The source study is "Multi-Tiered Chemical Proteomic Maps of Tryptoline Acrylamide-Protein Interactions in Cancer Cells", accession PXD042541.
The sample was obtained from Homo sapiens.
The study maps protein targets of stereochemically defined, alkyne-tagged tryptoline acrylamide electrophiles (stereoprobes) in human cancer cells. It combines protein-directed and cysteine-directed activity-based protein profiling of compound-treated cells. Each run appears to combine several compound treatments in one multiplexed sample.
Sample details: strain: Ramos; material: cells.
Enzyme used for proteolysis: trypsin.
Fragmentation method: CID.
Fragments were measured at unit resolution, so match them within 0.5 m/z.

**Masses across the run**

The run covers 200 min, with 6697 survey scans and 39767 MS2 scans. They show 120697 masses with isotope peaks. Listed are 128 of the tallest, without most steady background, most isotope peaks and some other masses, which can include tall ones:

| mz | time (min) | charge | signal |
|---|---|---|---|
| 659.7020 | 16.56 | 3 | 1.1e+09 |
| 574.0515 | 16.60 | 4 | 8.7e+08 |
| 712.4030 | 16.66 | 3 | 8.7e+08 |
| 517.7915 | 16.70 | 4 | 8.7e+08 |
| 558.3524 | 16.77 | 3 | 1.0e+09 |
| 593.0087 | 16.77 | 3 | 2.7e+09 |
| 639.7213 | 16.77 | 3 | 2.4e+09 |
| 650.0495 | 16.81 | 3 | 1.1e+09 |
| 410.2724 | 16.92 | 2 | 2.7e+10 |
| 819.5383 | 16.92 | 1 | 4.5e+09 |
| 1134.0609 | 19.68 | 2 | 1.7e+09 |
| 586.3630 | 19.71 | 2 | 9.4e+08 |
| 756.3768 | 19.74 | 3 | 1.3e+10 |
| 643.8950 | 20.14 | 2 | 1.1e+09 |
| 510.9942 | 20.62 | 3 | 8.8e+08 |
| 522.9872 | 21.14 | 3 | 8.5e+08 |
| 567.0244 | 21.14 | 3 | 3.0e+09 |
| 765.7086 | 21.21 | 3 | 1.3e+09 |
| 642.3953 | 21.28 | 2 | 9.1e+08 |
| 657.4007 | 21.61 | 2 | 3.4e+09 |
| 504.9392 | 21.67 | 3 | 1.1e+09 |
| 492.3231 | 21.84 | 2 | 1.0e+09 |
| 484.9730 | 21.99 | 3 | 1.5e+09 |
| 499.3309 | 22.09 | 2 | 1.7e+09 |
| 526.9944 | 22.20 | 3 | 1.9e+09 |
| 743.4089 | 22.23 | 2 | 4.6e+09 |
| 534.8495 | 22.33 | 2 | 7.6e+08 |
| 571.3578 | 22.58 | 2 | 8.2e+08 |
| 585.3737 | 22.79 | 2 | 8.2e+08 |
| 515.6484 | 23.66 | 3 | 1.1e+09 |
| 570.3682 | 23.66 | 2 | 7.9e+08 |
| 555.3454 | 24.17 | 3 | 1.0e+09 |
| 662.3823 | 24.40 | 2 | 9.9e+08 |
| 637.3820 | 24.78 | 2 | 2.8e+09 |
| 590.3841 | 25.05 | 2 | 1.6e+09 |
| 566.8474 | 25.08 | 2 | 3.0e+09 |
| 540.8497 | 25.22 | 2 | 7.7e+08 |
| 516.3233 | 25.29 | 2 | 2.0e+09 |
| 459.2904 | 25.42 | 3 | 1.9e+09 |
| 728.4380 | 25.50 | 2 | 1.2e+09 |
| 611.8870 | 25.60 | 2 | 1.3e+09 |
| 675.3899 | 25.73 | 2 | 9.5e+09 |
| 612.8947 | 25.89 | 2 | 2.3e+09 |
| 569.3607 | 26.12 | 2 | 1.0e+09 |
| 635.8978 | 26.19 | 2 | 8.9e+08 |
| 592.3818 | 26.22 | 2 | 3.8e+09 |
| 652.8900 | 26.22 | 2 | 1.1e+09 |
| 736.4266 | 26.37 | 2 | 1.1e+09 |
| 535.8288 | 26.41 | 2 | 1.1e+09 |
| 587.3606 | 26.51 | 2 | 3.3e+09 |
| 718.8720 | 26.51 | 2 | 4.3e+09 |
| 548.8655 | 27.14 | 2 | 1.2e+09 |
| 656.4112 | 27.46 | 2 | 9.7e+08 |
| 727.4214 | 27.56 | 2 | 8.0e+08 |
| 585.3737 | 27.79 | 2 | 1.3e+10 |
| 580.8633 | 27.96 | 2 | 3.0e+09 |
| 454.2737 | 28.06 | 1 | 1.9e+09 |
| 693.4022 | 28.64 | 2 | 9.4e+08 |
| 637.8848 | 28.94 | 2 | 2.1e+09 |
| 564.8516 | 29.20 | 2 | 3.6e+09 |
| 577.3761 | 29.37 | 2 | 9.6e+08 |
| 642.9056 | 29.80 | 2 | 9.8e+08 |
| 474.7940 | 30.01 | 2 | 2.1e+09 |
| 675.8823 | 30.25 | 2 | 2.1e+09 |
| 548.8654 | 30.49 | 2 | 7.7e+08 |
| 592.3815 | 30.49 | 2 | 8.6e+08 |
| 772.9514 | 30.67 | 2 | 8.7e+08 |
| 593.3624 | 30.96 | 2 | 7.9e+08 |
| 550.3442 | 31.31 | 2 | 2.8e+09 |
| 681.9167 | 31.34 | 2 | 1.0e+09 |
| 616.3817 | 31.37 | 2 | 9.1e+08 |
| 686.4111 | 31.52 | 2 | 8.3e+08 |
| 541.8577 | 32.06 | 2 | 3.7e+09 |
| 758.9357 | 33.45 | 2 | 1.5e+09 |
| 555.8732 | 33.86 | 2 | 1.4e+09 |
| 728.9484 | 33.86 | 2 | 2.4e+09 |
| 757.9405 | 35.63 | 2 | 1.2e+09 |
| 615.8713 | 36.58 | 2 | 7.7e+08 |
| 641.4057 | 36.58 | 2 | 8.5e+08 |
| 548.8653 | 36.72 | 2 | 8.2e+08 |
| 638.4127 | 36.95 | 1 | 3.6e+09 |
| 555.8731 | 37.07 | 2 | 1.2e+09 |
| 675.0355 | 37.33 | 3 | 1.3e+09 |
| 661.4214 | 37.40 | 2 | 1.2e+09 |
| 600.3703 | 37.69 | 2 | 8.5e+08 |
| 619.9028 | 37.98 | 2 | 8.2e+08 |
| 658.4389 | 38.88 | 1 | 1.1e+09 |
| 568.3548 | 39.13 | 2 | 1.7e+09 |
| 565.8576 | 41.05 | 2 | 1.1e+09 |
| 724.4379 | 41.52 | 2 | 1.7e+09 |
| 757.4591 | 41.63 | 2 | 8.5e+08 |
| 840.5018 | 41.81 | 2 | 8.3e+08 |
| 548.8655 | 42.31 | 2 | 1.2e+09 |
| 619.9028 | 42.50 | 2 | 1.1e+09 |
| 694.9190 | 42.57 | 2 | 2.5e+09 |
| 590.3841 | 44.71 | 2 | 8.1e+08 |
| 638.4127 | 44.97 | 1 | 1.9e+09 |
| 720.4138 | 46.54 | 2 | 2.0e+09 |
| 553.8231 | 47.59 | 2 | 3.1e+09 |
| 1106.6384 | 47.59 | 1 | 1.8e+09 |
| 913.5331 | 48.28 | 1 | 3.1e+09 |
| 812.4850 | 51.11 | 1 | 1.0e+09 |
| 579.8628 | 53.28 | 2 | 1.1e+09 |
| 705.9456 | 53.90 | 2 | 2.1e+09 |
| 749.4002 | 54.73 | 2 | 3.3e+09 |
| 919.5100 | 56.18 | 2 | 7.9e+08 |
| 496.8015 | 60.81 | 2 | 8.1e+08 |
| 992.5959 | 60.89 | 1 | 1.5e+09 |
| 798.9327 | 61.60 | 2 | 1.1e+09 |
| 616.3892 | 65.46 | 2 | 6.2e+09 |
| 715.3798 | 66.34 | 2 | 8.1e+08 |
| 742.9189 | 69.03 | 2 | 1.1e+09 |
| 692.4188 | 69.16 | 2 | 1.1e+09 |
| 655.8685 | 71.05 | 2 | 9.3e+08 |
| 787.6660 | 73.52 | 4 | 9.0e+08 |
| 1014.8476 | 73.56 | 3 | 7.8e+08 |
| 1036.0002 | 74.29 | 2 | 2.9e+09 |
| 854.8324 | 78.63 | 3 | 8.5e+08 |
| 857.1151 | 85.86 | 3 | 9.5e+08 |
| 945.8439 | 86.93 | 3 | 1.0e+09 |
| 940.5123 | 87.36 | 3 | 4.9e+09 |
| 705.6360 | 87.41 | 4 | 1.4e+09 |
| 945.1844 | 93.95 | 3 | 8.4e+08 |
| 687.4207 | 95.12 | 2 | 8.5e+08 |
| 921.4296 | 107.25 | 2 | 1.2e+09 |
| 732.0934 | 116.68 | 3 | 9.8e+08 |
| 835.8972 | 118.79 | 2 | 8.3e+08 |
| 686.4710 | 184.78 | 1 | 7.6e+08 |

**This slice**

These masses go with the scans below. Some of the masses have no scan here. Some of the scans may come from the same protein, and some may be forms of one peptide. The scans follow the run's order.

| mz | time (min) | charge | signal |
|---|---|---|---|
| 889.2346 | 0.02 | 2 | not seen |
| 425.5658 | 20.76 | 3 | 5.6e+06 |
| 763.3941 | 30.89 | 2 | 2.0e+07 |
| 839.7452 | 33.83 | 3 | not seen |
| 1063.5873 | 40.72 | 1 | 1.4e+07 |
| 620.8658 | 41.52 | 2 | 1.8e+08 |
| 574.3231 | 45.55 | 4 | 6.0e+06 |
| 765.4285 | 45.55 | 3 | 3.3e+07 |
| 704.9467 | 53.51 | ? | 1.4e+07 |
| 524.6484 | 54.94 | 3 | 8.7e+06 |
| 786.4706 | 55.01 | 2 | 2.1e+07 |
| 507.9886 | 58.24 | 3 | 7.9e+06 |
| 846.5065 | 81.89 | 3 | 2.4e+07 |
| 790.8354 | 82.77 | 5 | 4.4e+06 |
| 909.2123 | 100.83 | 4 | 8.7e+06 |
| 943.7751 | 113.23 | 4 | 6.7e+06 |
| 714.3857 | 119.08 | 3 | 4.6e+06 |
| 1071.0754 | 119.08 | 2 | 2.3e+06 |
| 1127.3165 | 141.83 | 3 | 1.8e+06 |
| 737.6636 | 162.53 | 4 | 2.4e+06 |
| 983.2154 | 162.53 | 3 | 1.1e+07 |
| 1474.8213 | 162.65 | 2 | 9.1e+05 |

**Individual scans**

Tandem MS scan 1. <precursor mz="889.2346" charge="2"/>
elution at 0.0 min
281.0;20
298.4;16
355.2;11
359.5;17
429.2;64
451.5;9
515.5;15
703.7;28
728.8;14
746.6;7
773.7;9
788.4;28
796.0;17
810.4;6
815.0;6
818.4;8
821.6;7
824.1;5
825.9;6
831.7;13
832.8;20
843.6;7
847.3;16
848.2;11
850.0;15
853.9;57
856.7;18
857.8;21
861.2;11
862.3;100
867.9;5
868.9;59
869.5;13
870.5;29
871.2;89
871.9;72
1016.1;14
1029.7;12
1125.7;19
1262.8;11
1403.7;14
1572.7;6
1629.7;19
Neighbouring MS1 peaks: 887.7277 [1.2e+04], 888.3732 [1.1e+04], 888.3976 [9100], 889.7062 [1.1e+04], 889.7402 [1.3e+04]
ID: no reliable match

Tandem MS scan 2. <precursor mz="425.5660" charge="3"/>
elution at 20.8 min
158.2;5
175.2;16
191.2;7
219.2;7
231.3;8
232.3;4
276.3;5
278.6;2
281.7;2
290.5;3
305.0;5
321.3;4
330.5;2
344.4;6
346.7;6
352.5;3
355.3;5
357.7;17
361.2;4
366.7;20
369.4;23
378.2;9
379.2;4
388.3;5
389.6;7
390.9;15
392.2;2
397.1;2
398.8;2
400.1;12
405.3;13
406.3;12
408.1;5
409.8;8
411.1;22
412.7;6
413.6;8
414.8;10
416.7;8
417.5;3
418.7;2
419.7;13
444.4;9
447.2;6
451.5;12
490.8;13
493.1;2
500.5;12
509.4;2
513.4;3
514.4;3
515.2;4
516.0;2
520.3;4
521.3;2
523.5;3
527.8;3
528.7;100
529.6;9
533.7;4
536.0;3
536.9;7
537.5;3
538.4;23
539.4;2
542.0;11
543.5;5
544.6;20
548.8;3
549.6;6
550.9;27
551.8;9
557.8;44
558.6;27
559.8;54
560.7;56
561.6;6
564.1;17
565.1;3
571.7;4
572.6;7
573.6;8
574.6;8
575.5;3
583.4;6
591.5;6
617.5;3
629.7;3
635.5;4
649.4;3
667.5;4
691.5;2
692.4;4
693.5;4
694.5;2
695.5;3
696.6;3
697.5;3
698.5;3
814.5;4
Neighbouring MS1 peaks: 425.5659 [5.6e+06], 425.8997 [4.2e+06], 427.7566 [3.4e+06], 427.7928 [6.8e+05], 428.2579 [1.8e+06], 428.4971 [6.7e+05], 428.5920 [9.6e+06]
ID: (+304.21)-RFEDFTR (low, 40%)
Protein: Acetyl-CoA carboxylase 2 (ACACB, O00763), if the peptide is right
Annotated peaks: y1 = 175.2; b1^2 = 231.3; b3^2 = 369.4; y3-H2O = 405.3; prec-H2O^3 = 419.7; b5^2 = 500.5; y4 = 538.4; y4 M+1 = 539.4; b6-H2O^2 = 542.0; b6^2 = 550.9

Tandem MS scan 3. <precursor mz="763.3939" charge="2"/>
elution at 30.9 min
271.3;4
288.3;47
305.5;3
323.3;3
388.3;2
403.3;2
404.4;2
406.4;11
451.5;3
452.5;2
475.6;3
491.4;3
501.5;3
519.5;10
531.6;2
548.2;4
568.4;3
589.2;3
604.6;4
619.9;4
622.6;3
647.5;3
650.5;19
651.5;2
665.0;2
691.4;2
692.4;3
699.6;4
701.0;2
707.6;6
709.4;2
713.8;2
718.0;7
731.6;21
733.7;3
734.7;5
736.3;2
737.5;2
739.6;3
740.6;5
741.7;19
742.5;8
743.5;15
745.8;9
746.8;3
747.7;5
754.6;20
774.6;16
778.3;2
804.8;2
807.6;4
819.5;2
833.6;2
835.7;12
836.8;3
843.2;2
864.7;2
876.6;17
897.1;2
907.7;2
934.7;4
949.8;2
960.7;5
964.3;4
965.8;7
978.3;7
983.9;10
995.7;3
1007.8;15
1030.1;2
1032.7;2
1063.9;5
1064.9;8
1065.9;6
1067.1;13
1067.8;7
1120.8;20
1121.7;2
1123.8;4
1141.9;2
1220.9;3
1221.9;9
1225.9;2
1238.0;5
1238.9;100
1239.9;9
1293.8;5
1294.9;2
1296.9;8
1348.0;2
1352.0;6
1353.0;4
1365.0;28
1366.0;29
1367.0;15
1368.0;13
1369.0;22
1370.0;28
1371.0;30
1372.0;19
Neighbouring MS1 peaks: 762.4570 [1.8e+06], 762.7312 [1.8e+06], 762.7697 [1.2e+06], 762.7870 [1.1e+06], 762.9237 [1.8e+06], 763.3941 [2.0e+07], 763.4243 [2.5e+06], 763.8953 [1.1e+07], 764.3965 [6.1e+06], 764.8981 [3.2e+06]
ID: (+304.21)-TLMGQC(+57.02)QDLR (high, 99%)
Protein: Rho guanine nucleotide exchange factor 6 (ARHGEF6, Q15052)
Annotated peaks: y2 = 288.3; y3 = 403.3; b1 = 406.4; a2 = 491.4; b2-H2O = 501.5; b2 = 519.5; y4 = 531.6; a3 = 622.6; b3 = 650.5; b3 M+1 = 651.5; y5 = 691.4; b4 = 707.6; prec-H2O^2 = 754.6; y6 = 819.5; b5 = 835.7; b5 M+1 = 836.8; y7 = 876.6; b6 = 995.7; y8 = 1007.8; y9 = 1120.8; y9 M+1 = 1121.7; b7 = 1123.8; b8 = 1238.9; b8 M+1 = 1239.9; b9 = 1352.0; b9 M+1 = 1353.0

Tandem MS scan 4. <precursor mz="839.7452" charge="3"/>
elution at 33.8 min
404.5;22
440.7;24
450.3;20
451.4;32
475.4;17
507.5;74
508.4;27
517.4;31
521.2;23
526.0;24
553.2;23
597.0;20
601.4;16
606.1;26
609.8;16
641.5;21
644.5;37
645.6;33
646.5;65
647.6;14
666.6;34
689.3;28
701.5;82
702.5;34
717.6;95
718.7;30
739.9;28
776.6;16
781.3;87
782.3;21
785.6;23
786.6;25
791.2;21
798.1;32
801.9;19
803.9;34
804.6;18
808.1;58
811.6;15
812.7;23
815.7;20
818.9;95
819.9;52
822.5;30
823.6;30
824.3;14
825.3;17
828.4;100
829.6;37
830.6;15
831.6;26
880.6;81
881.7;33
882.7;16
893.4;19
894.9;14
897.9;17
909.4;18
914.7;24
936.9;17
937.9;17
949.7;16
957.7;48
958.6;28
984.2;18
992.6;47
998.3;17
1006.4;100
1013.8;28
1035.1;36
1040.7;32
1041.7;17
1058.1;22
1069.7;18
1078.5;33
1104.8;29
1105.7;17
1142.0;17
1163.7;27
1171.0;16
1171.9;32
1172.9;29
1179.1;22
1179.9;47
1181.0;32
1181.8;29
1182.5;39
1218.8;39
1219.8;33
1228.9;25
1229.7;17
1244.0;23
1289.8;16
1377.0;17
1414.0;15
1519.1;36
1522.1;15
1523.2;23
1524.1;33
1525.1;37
ID: (+304.21)-VIEAYC(+57.02)TSANFQQGHGSSTR (high, 99%)
Protein: Rho guanine nucleotide exchange factor 6 (ARHGEF6, Q15052)
Annotated peaks: b1 = 404.5; y4 = 450.3; y5 = 507.5; y5 M+1 = 508.4; y10^2 = 553.2; y6 = 644.5; b3 = 646.5; b3 M+1 = 647.6; y13^2 = 689.3; y7 = 701.5; y7 M+1 = 702.5; b4 = 717.6; b4 M+1 = 718.7; b11^2 = 781.3; y8-H2O = 811.6; y8 = 829.6; y8 M+1 = 830.6; b5 = 880.6; b5 M+1 = 881.7; b13^2 = 909.4; y9 = 957.7; y9 M+1 = 958.6; b15^2 = 1006.4; b6 = 1040.7; b6 M+1 = 1041.7; y10 = 1104.8; y10 M+1 = 1105.7; y11 = 1218.8; y11 M+1 = 1219.8; b8 = 1228.9; b8 M+1 = 1229.7; y12 = 1289.8; b10 = 1414.0

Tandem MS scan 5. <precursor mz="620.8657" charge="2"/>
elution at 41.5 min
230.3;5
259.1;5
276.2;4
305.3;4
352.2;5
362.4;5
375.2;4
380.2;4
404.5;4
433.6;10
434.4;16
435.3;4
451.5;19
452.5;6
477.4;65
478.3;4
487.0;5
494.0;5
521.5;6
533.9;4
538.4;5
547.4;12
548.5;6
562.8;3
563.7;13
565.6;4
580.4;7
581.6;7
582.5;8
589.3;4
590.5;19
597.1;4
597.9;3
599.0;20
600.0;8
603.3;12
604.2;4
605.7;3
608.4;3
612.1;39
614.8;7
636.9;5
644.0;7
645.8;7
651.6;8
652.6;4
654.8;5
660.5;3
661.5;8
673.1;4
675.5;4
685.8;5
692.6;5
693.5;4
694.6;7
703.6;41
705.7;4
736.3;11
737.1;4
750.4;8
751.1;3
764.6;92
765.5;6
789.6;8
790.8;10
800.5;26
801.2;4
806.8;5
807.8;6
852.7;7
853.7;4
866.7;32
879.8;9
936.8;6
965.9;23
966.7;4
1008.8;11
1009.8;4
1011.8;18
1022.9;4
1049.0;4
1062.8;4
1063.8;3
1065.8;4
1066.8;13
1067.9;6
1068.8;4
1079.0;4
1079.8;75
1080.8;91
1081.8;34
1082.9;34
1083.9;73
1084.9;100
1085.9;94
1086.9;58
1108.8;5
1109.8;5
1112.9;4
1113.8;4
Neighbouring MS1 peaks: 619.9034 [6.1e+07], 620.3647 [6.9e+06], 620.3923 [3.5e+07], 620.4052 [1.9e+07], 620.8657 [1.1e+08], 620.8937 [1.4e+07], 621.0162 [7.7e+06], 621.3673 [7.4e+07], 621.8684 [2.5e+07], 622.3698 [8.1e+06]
ID: (+304.21)-GDIIYVTR (high, 99%)
Protein: Rho guanine nucleotide exchange factor 6 (ARHGEF6, Q15052)
Annotated peaks: b1 = 362.4; b2 = 477.4; b2 M+1 = 478.3; y4-NH3 = 521.5; y4 = 538.4; b3 = 590.5; prec-H2O^2 = 612.1; y5 = 651.6; y5 M+1 = 652.6; b4 = 703.6; y6 = 764.6; y6 M+1 = 765.5; b5 = 866.7; y7 = 879.8; b7 = 1066.8; b7 M+1 = 1067.9

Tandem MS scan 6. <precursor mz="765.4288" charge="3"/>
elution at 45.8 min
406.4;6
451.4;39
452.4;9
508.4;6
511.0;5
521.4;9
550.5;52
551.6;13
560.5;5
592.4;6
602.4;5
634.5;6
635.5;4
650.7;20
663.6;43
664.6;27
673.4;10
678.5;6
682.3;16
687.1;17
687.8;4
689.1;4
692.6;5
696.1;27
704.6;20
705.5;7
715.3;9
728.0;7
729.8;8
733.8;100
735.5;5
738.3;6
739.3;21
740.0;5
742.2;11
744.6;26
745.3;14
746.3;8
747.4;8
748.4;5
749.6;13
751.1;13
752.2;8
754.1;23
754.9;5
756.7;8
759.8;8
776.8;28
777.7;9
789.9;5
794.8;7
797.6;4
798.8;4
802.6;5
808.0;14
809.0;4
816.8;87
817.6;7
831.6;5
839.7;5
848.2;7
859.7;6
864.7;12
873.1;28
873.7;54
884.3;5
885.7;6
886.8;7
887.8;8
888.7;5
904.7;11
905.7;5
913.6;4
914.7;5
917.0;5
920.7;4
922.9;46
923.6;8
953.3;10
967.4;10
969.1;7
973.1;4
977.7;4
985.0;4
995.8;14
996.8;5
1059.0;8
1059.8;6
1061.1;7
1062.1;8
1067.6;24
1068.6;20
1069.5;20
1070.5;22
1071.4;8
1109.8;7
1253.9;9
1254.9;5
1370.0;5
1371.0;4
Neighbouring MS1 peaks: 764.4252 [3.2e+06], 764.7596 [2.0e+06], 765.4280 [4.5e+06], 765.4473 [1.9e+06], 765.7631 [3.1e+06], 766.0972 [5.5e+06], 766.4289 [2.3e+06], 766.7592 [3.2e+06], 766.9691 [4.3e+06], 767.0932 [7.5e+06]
ID: (+304.21)-TVEMTENGSHQLIVK(+304.21) (high, 99%)
Protein: Rho guanine nucleotide exchange factor 6 (ARHGEF6, Q15052)
Annotated peaks: b1 = 406.4; y1 = 451.4; y1 M+1 = 452.4; y2 = 550.5; y2 M+1 = 551.6; b3 = 634.5; y9^2 = 650.7; y3 = 663.6; b10-H2O^2 = 687.1; b10^2 = 696.1; y10^2 = 715.3; b11-H2O^2 = 751.1; y11-H2O^2 = 756.7; y4 = 776.8; y4 M+1 = 777.7; b12^2 = 816.8; b13^2 = 873.1; y5-NH3 = 887.8; y5-NH3 M+1 = 888.7; y5 = 904.7; y5 M+1 = 905.7; b14^2 = 922.9; b6 = 995.8; b6 M+1 = 996.8; b7 = 1109.8

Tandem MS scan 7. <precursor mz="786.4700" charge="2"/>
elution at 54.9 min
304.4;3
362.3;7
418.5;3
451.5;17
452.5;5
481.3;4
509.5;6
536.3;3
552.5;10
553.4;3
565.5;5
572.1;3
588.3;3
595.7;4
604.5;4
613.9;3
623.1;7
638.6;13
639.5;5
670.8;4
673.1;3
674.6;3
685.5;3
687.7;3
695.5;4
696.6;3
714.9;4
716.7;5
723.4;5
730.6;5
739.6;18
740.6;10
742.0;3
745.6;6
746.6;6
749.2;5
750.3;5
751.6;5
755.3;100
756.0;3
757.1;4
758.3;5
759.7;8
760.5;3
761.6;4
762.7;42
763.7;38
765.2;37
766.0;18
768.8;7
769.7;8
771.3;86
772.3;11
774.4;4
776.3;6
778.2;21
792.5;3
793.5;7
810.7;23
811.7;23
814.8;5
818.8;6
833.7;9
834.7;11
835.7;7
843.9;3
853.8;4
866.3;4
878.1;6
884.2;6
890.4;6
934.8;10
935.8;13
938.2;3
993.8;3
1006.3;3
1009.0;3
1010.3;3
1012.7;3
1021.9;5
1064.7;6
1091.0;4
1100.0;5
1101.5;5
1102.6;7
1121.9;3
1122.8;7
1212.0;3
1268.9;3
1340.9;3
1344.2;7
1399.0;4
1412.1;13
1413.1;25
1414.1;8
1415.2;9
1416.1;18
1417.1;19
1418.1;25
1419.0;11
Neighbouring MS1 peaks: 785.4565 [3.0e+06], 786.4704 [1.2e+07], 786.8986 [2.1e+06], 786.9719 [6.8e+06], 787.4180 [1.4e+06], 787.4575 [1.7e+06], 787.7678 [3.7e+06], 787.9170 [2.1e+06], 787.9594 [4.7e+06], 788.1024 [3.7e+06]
ID: (+304.21)-GFETAPLTK(+304.21) (fairly high, 90%)
Protein: Rho guanine nucleotide exchange factor 6 (ARHGEF6, Q15052)
Annotated peaks: b1 = 362.3; y1 = 451.5; y1 M+1 = 452.5; b2 = 509.5; y2 = 552.5; y2 M+1 = 553.4; b3 = 638.6; b3 M+1 = 639.5; b4 = 739.6; b4 M+1 = 740.6; y4-NH3 = 745.6; y4 = 762.7; b5-H2O = 792.5; b5 = 810.7; y5 = 833.7; y6 = 934.8; b8 = 1121.9

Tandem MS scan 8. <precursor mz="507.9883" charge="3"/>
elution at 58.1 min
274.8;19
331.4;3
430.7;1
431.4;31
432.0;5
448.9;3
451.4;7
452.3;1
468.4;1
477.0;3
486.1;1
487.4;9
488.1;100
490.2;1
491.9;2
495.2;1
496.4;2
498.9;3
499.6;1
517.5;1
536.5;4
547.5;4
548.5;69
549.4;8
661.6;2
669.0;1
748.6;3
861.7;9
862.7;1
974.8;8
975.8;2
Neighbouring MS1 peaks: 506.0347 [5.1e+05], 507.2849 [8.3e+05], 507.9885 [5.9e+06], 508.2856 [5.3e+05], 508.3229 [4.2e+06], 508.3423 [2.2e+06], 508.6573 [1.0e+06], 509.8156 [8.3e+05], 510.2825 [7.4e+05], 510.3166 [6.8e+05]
ID: (+304.21)-DGALSLLPK(+304.21) (medium, 70%); or (+304.21)-NELLSPLK(+304.21) (very low, 30%)
Protein: Prolactin receptor (PRLR, P16471), if the peptide is right
Annotated peaks (best match): y2^2 or b3^2 = 274.8; b6^2 or y5^2 = 431.4; y1 = 451.4; y1 M+1 = 452.3; b7^2 or y6^2 = 487.4; b8^2 = 536.5; y2 = 548.5; y2 M+1 = 549.4; b5 = 748.6; y5 or b6 = 861.7

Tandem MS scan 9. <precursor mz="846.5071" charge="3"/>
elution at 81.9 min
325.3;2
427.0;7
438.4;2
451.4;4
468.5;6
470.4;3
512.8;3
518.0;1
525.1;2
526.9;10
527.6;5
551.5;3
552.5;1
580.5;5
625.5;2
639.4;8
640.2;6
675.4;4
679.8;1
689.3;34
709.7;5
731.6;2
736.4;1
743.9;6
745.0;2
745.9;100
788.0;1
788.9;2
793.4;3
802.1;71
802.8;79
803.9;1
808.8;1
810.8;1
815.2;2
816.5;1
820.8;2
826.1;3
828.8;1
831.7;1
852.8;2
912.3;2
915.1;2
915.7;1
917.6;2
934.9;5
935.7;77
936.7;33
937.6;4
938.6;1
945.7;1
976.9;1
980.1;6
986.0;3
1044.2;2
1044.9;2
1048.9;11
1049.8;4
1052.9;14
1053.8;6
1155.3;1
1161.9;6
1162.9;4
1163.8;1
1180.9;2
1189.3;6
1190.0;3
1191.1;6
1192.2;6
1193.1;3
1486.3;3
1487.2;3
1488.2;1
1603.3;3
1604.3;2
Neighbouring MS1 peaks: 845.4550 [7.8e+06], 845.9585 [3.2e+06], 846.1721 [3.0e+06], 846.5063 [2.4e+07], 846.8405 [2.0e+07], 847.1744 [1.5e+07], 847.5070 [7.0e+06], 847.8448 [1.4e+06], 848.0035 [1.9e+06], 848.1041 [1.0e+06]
ID: (+304.21)-K(+304.21)DSIPQVLLPEEEK(+304.21) (high, 99%)
Protein: Rho guanine nucleotide exchange factor 6 (ARHGEF6, Q15052)
Annotated peaks: b2^2 = 427.0; y1 = 451.4; y5^2 = 468.5; y6^2 = 525.1; b4^2 = 526.9; y2 = 580.5; b7^2 = 689.3; y10^2 = 743.9; b8^2 = 745.9; b9-H2O^2 = 793.4; b9^2 = 802.1; y5 = 935.7; y5 M+1 = 936.7; b13^2 = 1044.2; y6 = 1048.9; y6 M+1 = 1049.8; b4 = 1052.9; b4 M+1 = 1053.8; y7 = 1161.9; y7 M+1 = 1162.9; b9 = 1603.3; b9 M+1 = 1604.3

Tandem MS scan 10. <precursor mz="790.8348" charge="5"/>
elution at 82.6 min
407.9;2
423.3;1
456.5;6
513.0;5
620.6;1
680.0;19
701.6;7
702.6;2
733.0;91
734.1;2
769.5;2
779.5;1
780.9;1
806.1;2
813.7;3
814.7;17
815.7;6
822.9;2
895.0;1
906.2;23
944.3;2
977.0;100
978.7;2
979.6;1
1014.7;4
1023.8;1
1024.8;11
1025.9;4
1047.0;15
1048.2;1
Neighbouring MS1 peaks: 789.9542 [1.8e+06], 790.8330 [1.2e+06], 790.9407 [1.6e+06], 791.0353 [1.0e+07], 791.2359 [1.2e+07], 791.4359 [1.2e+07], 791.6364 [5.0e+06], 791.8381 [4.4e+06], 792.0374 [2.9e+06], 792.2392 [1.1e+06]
ID: unassigned

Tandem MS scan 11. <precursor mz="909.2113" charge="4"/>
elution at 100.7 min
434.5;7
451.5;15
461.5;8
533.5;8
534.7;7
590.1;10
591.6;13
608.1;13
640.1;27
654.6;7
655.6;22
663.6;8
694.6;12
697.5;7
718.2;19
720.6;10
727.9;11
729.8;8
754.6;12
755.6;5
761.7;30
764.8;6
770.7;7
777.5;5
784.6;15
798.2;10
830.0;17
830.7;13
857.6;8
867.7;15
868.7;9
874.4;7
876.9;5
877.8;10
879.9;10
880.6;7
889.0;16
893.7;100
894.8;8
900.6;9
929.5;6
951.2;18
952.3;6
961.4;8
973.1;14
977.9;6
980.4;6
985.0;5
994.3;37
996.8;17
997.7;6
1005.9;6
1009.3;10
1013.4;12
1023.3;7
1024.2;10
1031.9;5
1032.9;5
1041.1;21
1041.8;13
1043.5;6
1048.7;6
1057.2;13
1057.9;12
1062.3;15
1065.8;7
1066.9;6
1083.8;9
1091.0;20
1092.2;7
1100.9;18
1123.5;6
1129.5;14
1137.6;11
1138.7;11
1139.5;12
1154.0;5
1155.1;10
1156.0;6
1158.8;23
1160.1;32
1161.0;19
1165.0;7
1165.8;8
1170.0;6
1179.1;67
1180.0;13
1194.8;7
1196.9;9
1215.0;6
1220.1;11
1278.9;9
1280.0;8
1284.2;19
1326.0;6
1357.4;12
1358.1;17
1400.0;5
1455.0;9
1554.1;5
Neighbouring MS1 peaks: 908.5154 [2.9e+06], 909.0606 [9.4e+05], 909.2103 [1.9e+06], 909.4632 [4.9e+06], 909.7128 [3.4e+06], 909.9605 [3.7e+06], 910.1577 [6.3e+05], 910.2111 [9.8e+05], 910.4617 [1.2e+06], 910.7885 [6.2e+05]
ID: (+304.21)-TYQGLESLEEVC(+57.02)VYHSGVPIFHEGM(+15.99)K(+304.21) (high, 99%)
Protein: Cysteine and histidine-rich domain-containing protein 1 (CHORDC1, Q9UHD1)
Annotated peaks: y1 = 451.5; y5^2 = 461.5; y7^2 = 591.6; y8^2 = 640.1; y3 = 655.6; b3 = 697.5; y10^2 = 718.2; b4 = 754.6; b4 M+1 = 755.6; y11^2 = 761.7; y4 = 784.6; b5 = 867.7; b5 M+1 = 868.7; y14^2 = 961.4; b6 = 996.8; b6 M+1 = 997.7; y15^2 = 1041.1; b15^2 = 1057.2; b7 = 1083.8; y16^2 = 1091.0; b16^2 = 1100.9; b17^2 = 1129.5; b18^2 = 1179.1; b8 = 1196.9; y18^2 = 1220.1; y8 = 1278.9; y8 M+1 = 1280.0; b9 = 1326.0; b21^2 = 1357.4; b10 = 1455.0; b11 = 1554.1

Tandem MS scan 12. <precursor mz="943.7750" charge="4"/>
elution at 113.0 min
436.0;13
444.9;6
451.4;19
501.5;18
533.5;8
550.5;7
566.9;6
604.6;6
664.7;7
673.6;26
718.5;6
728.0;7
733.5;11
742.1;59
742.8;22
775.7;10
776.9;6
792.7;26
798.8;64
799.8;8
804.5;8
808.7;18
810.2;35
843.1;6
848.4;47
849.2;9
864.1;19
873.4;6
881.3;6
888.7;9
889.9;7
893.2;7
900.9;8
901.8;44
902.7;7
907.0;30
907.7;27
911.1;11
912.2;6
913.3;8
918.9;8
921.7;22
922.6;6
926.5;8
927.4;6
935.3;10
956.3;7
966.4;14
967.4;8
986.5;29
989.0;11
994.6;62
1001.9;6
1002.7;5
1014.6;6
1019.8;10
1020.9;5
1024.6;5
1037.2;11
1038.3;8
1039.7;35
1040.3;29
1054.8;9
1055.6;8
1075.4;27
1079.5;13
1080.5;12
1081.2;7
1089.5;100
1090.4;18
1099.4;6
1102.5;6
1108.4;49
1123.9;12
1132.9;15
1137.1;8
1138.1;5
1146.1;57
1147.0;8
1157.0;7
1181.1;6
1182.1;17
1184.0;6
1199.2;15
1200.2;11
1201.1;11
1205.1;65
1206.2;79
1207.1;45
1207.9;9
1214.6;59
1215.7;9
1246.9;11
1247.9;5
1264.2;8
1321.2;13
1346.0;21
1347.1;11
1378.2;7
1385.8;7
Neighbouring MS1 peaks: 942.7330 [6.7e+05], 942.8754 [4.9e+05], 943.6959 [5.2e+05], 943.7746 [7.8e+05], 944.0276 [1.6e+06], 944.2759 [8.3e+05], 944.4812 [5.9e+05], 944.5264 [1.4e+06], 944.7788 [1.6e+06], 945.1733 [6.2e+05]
ID: (+304.21)-VEANSTLLNVHIVFEGEK(+304.21)EFDQNVK(+304.21) (high, 99%)
Protein: Cysteine and histidine-rich domain-containing protein 1 (CHORDC1, Q9UHD1)
Annotated peaks: y1 = 451.4; b2 = 533.5; y2 = 550.5; b3 = 604.6; y3 = 664.7; b4 = 718.5; b11^2 = 742.1; y4-NH3 = 775.7; y4-NH3 M+1 = 776.9; y4 = 792.7; b12^2 = 798.8; y8^2 = 808.7; y15^3 = 810.2; b13^2 = 848.4; b6-H2O = 888.7; b6-H2O M+1 = 889.9; y10^2 = 901.8; y5 = 907.7; b14^2 = 921.7; y11^2 = 966.4; b15^2 = 986.5; b21^3 = 994.6; b7 = 1019.8; b7 M+1 = 1020.9; y12^2 = 1039.7; y6 = 1054.8; b17^2 = 1079.5; y13^2 = 1089.5; b24^3 = 1108.4; y24^3 = 1123.9; b8 = 1132.9; y14^2 = 1146.1; y7 = 1184.0; y15^2 = 1214.6; b9 = 1246.9; b9 M+1 = 1247.9; y17^2 = 1321.2; b10 = 1346.0; b10 M+1 = 1347.1

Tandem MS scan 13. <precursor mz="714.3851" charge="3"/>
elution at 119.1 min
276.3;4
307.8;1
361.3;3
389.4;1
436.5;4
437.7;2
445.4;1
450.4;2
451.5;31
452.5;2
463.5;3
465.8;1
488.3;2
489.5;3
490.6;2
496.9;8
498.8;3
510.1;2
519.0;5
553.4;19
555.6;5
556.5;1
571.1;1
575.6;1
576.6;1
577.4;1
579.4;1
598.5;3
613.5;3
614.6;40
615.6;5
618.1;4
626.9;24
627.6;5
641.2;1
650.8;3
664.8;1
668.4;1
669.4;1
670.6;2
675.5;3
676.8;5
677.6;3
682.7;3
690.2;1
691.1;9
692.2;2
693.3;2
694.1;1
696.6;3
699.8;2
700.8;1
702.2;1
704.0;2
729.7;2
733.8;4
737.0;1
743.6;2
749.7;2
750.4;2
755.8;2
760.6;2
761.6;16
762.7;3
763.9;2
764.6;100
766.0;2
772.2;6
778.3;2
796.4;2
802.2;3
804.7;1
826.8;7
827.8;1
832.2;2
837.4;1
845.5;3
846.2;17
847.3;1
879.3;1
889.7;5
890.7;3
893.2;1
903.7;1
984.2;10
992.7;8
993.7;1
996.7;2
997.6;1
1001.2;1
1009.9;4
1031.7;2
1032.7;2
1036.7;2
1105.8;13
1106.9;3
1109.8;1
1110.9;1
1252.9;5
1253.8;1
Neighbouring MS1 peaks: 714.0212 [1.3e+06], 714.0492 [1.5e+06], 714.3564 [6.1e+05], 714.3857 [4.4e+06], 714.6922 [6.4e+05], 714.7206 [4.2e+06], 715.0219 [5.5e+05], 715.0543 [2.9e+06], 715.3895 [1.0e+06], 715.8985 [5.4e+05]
ID: (+304.21)-SEIDNELFQFYK(+304.21) (high, 99%)
Protein: NEDD4-binding protein 2-like 2 (N4BP2L2, Q92802)
Annotated peaks: y1 = 451.5; y1 M+1 = 452.5; b6^2 = 496.9; y5^2 = 519.0; b7^2 = 553.4; y2 = 614.6; y2 M+1 = 615.6; b8^2 = 626.9; b9^2 = 691.1; y3 = 761.6; y3 M+1 = 762.7; b10^2 = 764.6; b11^2 = 846.2; y4 = 889.7; y4 M+1 = 890.7; b6 = 992.7; b6 M+1 = 993.7; b7 = 1105.8; b7 M+1 = 1106.9; b8 = 1252.9; b8 M+1 = 1253.8

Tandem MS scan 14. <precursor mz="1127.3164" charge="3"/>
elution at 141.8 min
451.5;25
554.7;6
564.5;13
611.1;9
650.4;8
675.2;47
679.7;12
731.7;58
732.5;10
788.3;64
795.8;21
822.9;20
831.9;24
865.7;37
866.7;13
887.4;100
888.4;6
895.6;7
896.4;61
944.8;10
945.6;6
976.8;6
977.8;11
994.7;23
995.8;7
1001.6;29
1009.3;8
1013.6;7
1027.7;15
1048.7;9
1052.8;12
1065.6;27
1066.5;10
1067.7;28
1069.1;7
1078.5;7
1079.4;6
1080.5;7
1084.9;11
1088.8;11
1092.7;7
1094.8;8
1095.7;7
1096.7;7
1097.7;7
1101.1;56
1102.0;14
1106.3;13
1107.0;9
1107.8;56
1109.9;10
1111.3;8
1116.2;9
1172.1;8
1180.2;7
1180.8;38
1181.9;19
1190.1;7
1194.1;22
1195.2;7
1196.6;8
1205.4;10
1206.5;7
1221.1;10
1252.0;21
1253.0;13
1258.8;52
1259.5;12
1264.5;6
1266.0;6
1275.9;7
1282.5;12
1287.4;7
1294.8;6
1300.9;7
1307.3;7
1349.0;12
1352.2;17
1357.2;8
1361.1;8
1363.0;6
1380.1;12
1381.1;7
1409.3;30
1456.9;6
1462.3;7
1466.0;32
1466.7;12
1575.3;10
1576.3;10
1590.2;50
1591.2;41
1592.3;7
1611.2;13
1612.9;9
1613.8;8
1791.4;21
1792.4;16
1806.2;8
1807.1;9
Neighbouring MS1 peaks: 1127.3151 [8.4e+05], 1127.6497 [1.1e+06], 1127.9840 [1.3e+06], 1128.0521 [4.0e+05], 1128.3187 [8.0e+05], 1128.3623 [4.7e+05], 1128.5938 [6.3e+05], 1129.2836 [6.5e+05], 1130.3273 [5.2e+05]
ID: (+304.21)-K(+304.21)QLELQILSEPIQAWEGEDIK(+304.21) (high, 99%)
Protein: Rho guanine nucleotide exchange factor 6 (ARHGEF6, Q15052)
Annotated peaks: y1 = 451.5; b4^2 = 554.7; y2 = 564.5; b5^2 = 611.1; b6^2 = 675.2; y3 = 679.7; b7^2 = 731.7; b8^2 = 788.3; y11^2 = 795.8; b9^2 = 831.9; y5 = 865.7; y5 M+1 = 866.7; b10-H2O^2 = 887.4; b10^2 = 896.4; b11^2 = 944.8; y6-H2O = 976.8; y6 = 994.7; y6 M+1 = 995.8; b12^2 = 1001.6; b13^2 = 1065.6; b14^2 = 1101.1; b4 = 1107.8; y7 = 1180.8; y7 M+1 = 1181.9; b15^2 = 1194.1; y8 = 1252.0; y8 M+1 = 1253.0; b6 = 1349.0; y9 = 1380.1; y9 M+1 = 1381.1; b7 = 1462.3; b8 = 1575.3; b8 M+1 = 1576.3; y11 = 1590.2; y11 M+1 = 1591.2; b10 = 1791.4; b10 M+1 = 1792.4; y13 = 1806.2; y13 M+1 = 1807.1

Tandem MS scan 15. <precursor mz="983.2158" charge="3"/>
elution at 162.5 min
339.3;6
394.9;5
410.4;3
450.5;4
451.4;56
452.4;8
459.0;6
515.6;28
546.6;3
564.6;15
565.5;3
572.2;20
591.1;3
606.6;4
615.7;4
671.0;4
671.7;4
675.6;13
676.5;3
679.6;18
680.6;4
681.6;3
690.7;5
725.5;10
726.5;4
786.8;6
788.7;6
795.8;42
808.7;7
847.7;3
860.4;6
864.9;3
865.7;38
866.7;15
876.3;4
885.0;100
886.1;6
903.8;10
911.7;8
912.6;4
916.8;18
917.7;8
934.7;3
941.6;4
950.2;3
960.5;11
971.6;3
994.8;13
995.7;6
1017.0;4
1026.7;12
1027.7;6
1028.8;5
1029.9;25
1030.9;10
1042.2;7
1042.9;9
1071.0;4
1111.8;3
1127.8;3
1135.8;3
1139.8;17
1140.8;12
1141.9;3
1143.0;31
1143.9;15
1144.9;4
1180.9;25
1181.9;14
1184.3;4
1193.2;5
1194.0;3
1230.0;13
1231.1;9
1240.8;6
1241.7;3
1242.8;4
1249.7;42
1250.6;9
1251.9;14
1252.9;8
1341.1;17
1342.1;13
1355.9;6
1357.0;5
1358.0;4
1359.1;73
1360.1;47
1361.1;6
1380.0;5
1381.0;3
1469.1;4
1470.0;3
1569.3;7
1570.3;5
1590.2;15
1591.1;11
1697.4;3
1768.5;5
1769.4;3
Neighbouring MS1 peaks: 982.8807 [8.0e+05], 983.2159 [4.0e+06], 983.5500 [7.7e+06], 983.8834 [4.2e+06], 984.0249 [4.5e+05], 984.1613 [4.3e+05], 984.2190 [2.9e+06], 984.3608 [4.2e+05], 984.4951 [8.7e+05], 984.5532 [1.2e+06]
Compared with scan 14, this peptide measures about 432.30 Da lighter. Recurring here: scan 14's y3, y5, y6, y7, y8, y9, y11 and y11^2. Moved by the same mass, divided by the ion's charge: scan 14's b4 to 675.6 (b3 here), b6 to 916.8 (b5 here), b7 to 1029.9 (b6 here), b7^2 to 515.6 (b6^2 here), b8 to 1143.0 (b7 here).
ID: (+304.21)-QLELQILSEPIQAWEGEDIK(+304.21) (high, 99%)
Protein: Rho guanine nucleotide exchange factor 6 (ARHGEF6, Q15052)
Annotated peaks: y1 = 451.4; y1 M+1 = 452.4; b6^2 = 515.6; b2 = 546.6; y2 = 564.6; y2 M+1 = 565.5; b7^2 = 572.2; y7^2 = 591.1; b3 = 675.6; b3 M+1 = 676.5; y3 = 679.6; y3 M+1 = 680.6; y9^2 = 690.7; b4 = 788.7; y11^2 = 795.8; y4 = 808.7; y5-H2O = 847.7; y12^2 = 860.4; y5 = 865.7; y5 M+1 = 866.7; y13^2 = 903.8; b5 = 916.8; b5 M+1 = 917.7; y14^2 = 960.5; y6 = 994.8; y6 M+1 = 995.7; b6 = 1029.9; b6 M+1 = 1030.9; b7 = 1143.0; b7 M+1 = 1143.9; y7 = 1180.9; y7 M+1 = 1181.9; b8 = 1230.0; b8 M+1 = 1231.1; y8 = 1251.9; y8 M+1 = 1252.9; b9-H2O = 1341.1; b9-H2O M+1 = 1342.1; b9 = 1359.1; b9 M+1 = 1360.1; y9 = 1380.0; y9 M+1 = 1381.0; b11 = 1569.3; b11 M+1 = 1570.3; y11 = 1590.2; y11 M+1 = 1591.1

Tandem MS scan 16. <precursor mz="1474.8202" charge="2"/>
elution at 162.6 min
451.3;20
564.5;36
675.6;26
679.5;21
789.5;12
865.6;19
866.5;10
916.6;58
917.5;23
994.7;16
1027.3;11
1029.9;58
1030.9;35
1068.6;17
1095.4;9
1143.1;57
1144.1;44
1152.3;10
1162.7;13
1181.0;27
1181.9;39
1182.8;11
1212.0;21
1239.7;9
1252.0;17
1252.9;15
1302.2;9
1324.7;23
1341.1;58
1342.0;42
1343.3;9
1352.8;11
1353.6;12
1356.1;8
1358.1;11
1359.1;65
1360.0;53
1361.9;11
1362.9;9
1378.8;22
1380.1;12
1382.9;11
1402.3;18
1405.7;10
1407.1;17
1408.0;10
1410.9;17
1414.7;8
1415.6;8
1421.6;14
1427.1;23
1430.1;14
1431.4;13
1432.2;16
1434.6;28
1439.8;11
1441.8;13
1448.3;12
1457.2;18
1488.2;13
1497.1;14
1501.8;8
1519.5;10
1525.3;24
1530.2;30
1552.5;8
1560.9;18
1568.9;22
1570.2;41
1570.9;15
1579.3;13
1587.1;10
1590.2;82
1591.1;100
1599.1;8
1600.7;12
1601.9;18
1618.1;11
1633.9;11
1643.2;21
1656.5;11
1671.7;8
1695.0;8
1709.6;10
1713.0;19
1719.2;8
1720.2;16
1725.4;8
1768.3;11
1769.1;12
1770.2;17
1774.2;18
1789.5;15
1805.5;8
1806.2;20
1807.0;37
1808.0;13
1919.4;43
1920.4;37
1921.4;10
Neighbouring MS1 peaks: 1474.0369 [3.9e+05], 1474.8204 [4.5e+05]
ID: (+304.21)-QLELQILSEPIQAWEGEDIK(+304.21) as its M+1 isotope (high, 99%)
Protein: Rho guanine nucleotide exchange factor 6 (ARHGEF6, Q15052)
Annotated peaks: y2 = 564.5; b3 = 675.6; y3 = 679.5; y5 = 865.6; y5 M+1 = 866.5; b5 = 916.6; b5 M+1 = 917.5; y6 = 994.7; b6 = 1029.9; b6 M+1 = 1030.9; b7 = 1143.1; b7 M+1 = 1144.1; y7 = 1181.0; b8-H2O = 1212.0; y8 = 1252.0; y8 M+1 = 1252.9; b9-H2O = 1341.1; b9-H2O M+1 = 1342.0; b9 = 1359.1; b9 M+1 = 1360.0; y9-H2O = 1361.9; y9-H2O M+1 = 1362.9; y9 = 1380.1; y11 = 1590.2; y11 M+1 = 1591.1; y12 = 1719.2; b13 = 1768.3; b13 M+1 = 1769.1; y13 = 1806.2; y14 = 1919.4; y14 M+1 = 1920.4

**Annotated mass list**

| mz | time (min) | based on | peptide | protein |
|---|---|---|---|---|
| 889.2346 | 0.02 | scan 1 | unassigned | - |
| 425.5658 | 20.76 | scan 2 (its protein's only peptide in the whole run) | (+304.21)-RFEDFTR (only a guess) | ACACB, if the peptide is right (rests on one peptide) |
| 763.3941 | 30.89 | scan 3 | (+304.21)-TLMGQC(+57.02)QDLR | ARHGEF6 |
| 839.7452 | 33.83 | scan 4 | (+304.21)-VIEAYC(+57.02)TSANFQQGHGSSTR | ARHGEF6 |
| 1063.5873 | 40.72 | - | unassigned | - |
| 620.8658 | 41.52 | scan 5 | (+304.21)-GDIIYVTR | ARHGEF6 |
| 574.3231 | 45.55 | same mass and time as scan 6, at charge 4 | (+304.21)-TVEMTENGSHQLIVK(+304.21) | ARHGEF6 |
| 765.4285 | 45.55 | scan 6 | (+304.21)-TVEMTENGSHQLIVK(+304.21) | ARHGEF6 |
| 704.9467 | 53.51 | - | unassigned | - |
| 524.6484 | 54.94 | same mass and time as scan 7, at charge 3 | (+304.21)-GFETAPLTK(+304.21) | ARHGEF6 |
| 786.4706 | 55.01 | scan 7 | (+304.21)-GFETAPLTK(+304.21) | ARHGEF6 |
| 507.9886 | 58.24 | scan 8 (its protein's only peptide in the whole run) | (+304.21)-DGALSLLPK(+304.21) (uncertain) | PRLR, if the peptide is right (rests on one peptide) |
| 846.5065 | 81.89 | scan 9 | (+304.21)-K(+304.21)DSIPQVLLPEEEK(+304.21) | ARHGEF6 |
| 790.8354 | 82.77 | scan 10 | unassigned | - |
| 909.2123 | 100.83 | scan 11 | (+304.21)-TYQGLESLEEVC(+57.02)VYHSGVPIFHEGM(+15.99)K(+304.21) | CHORDC1 |
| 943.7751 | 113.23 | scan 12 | (+304.21)-VEANSTLLNVHIVFEGEK(+304.21)EFDQNVK(+304.21) | CHORDC1 |
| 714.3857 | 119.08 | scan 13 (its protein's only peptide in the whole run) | (+304.21)-SEIDNELFQFYK(+304.21) | N4BP2L2 (rests on one peptide) |
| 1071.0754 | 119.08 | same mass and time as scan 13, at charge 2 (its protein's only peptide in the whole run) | (+304.21)-SEIDNELFQFYK(+304.21) | N4BP2L2 (rests on one peptide) |
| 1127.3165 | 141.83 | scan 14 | (+304.21)-K(+304.21)QLELQILSEPIQAWEGEDIK(+304.21) | ARHGEF6 |
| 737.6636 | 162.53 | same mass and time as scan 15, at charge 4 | (+304.21)-QLELQILSEPIQAWEGEDIK(+304.21) | ARHGEF6 |
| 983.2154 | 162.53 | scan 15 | (+304.21)-QLELQILSEPIQAWEGEDIK(+304.21) | ARHGEF6 |
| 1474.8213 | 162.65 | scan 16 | (+304.21)-QLELQILSEPIQAWEGEDIK(+304.21) as its M+1 isotope | ARHGEF6 |

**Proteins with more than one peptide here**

- Scans 3, 4, 5, 6, 7, 9, 14, 15 and 16: 8 peptides of Rho guanine nucleotide exchange factor 6 (ARHGEF6, Q15052). These scans cover residues 152-166, 184-191, 231-239, 413-422, 425-445 and 662-695 of its 776 residues.
- Scans 11 and 12: 2 peptides of Cysteine and histidine-rich domain-containing protein 1 (CHORDC1, Q9UHD1). These scans cover residues 165-190 and 257-281 of its 332 residues.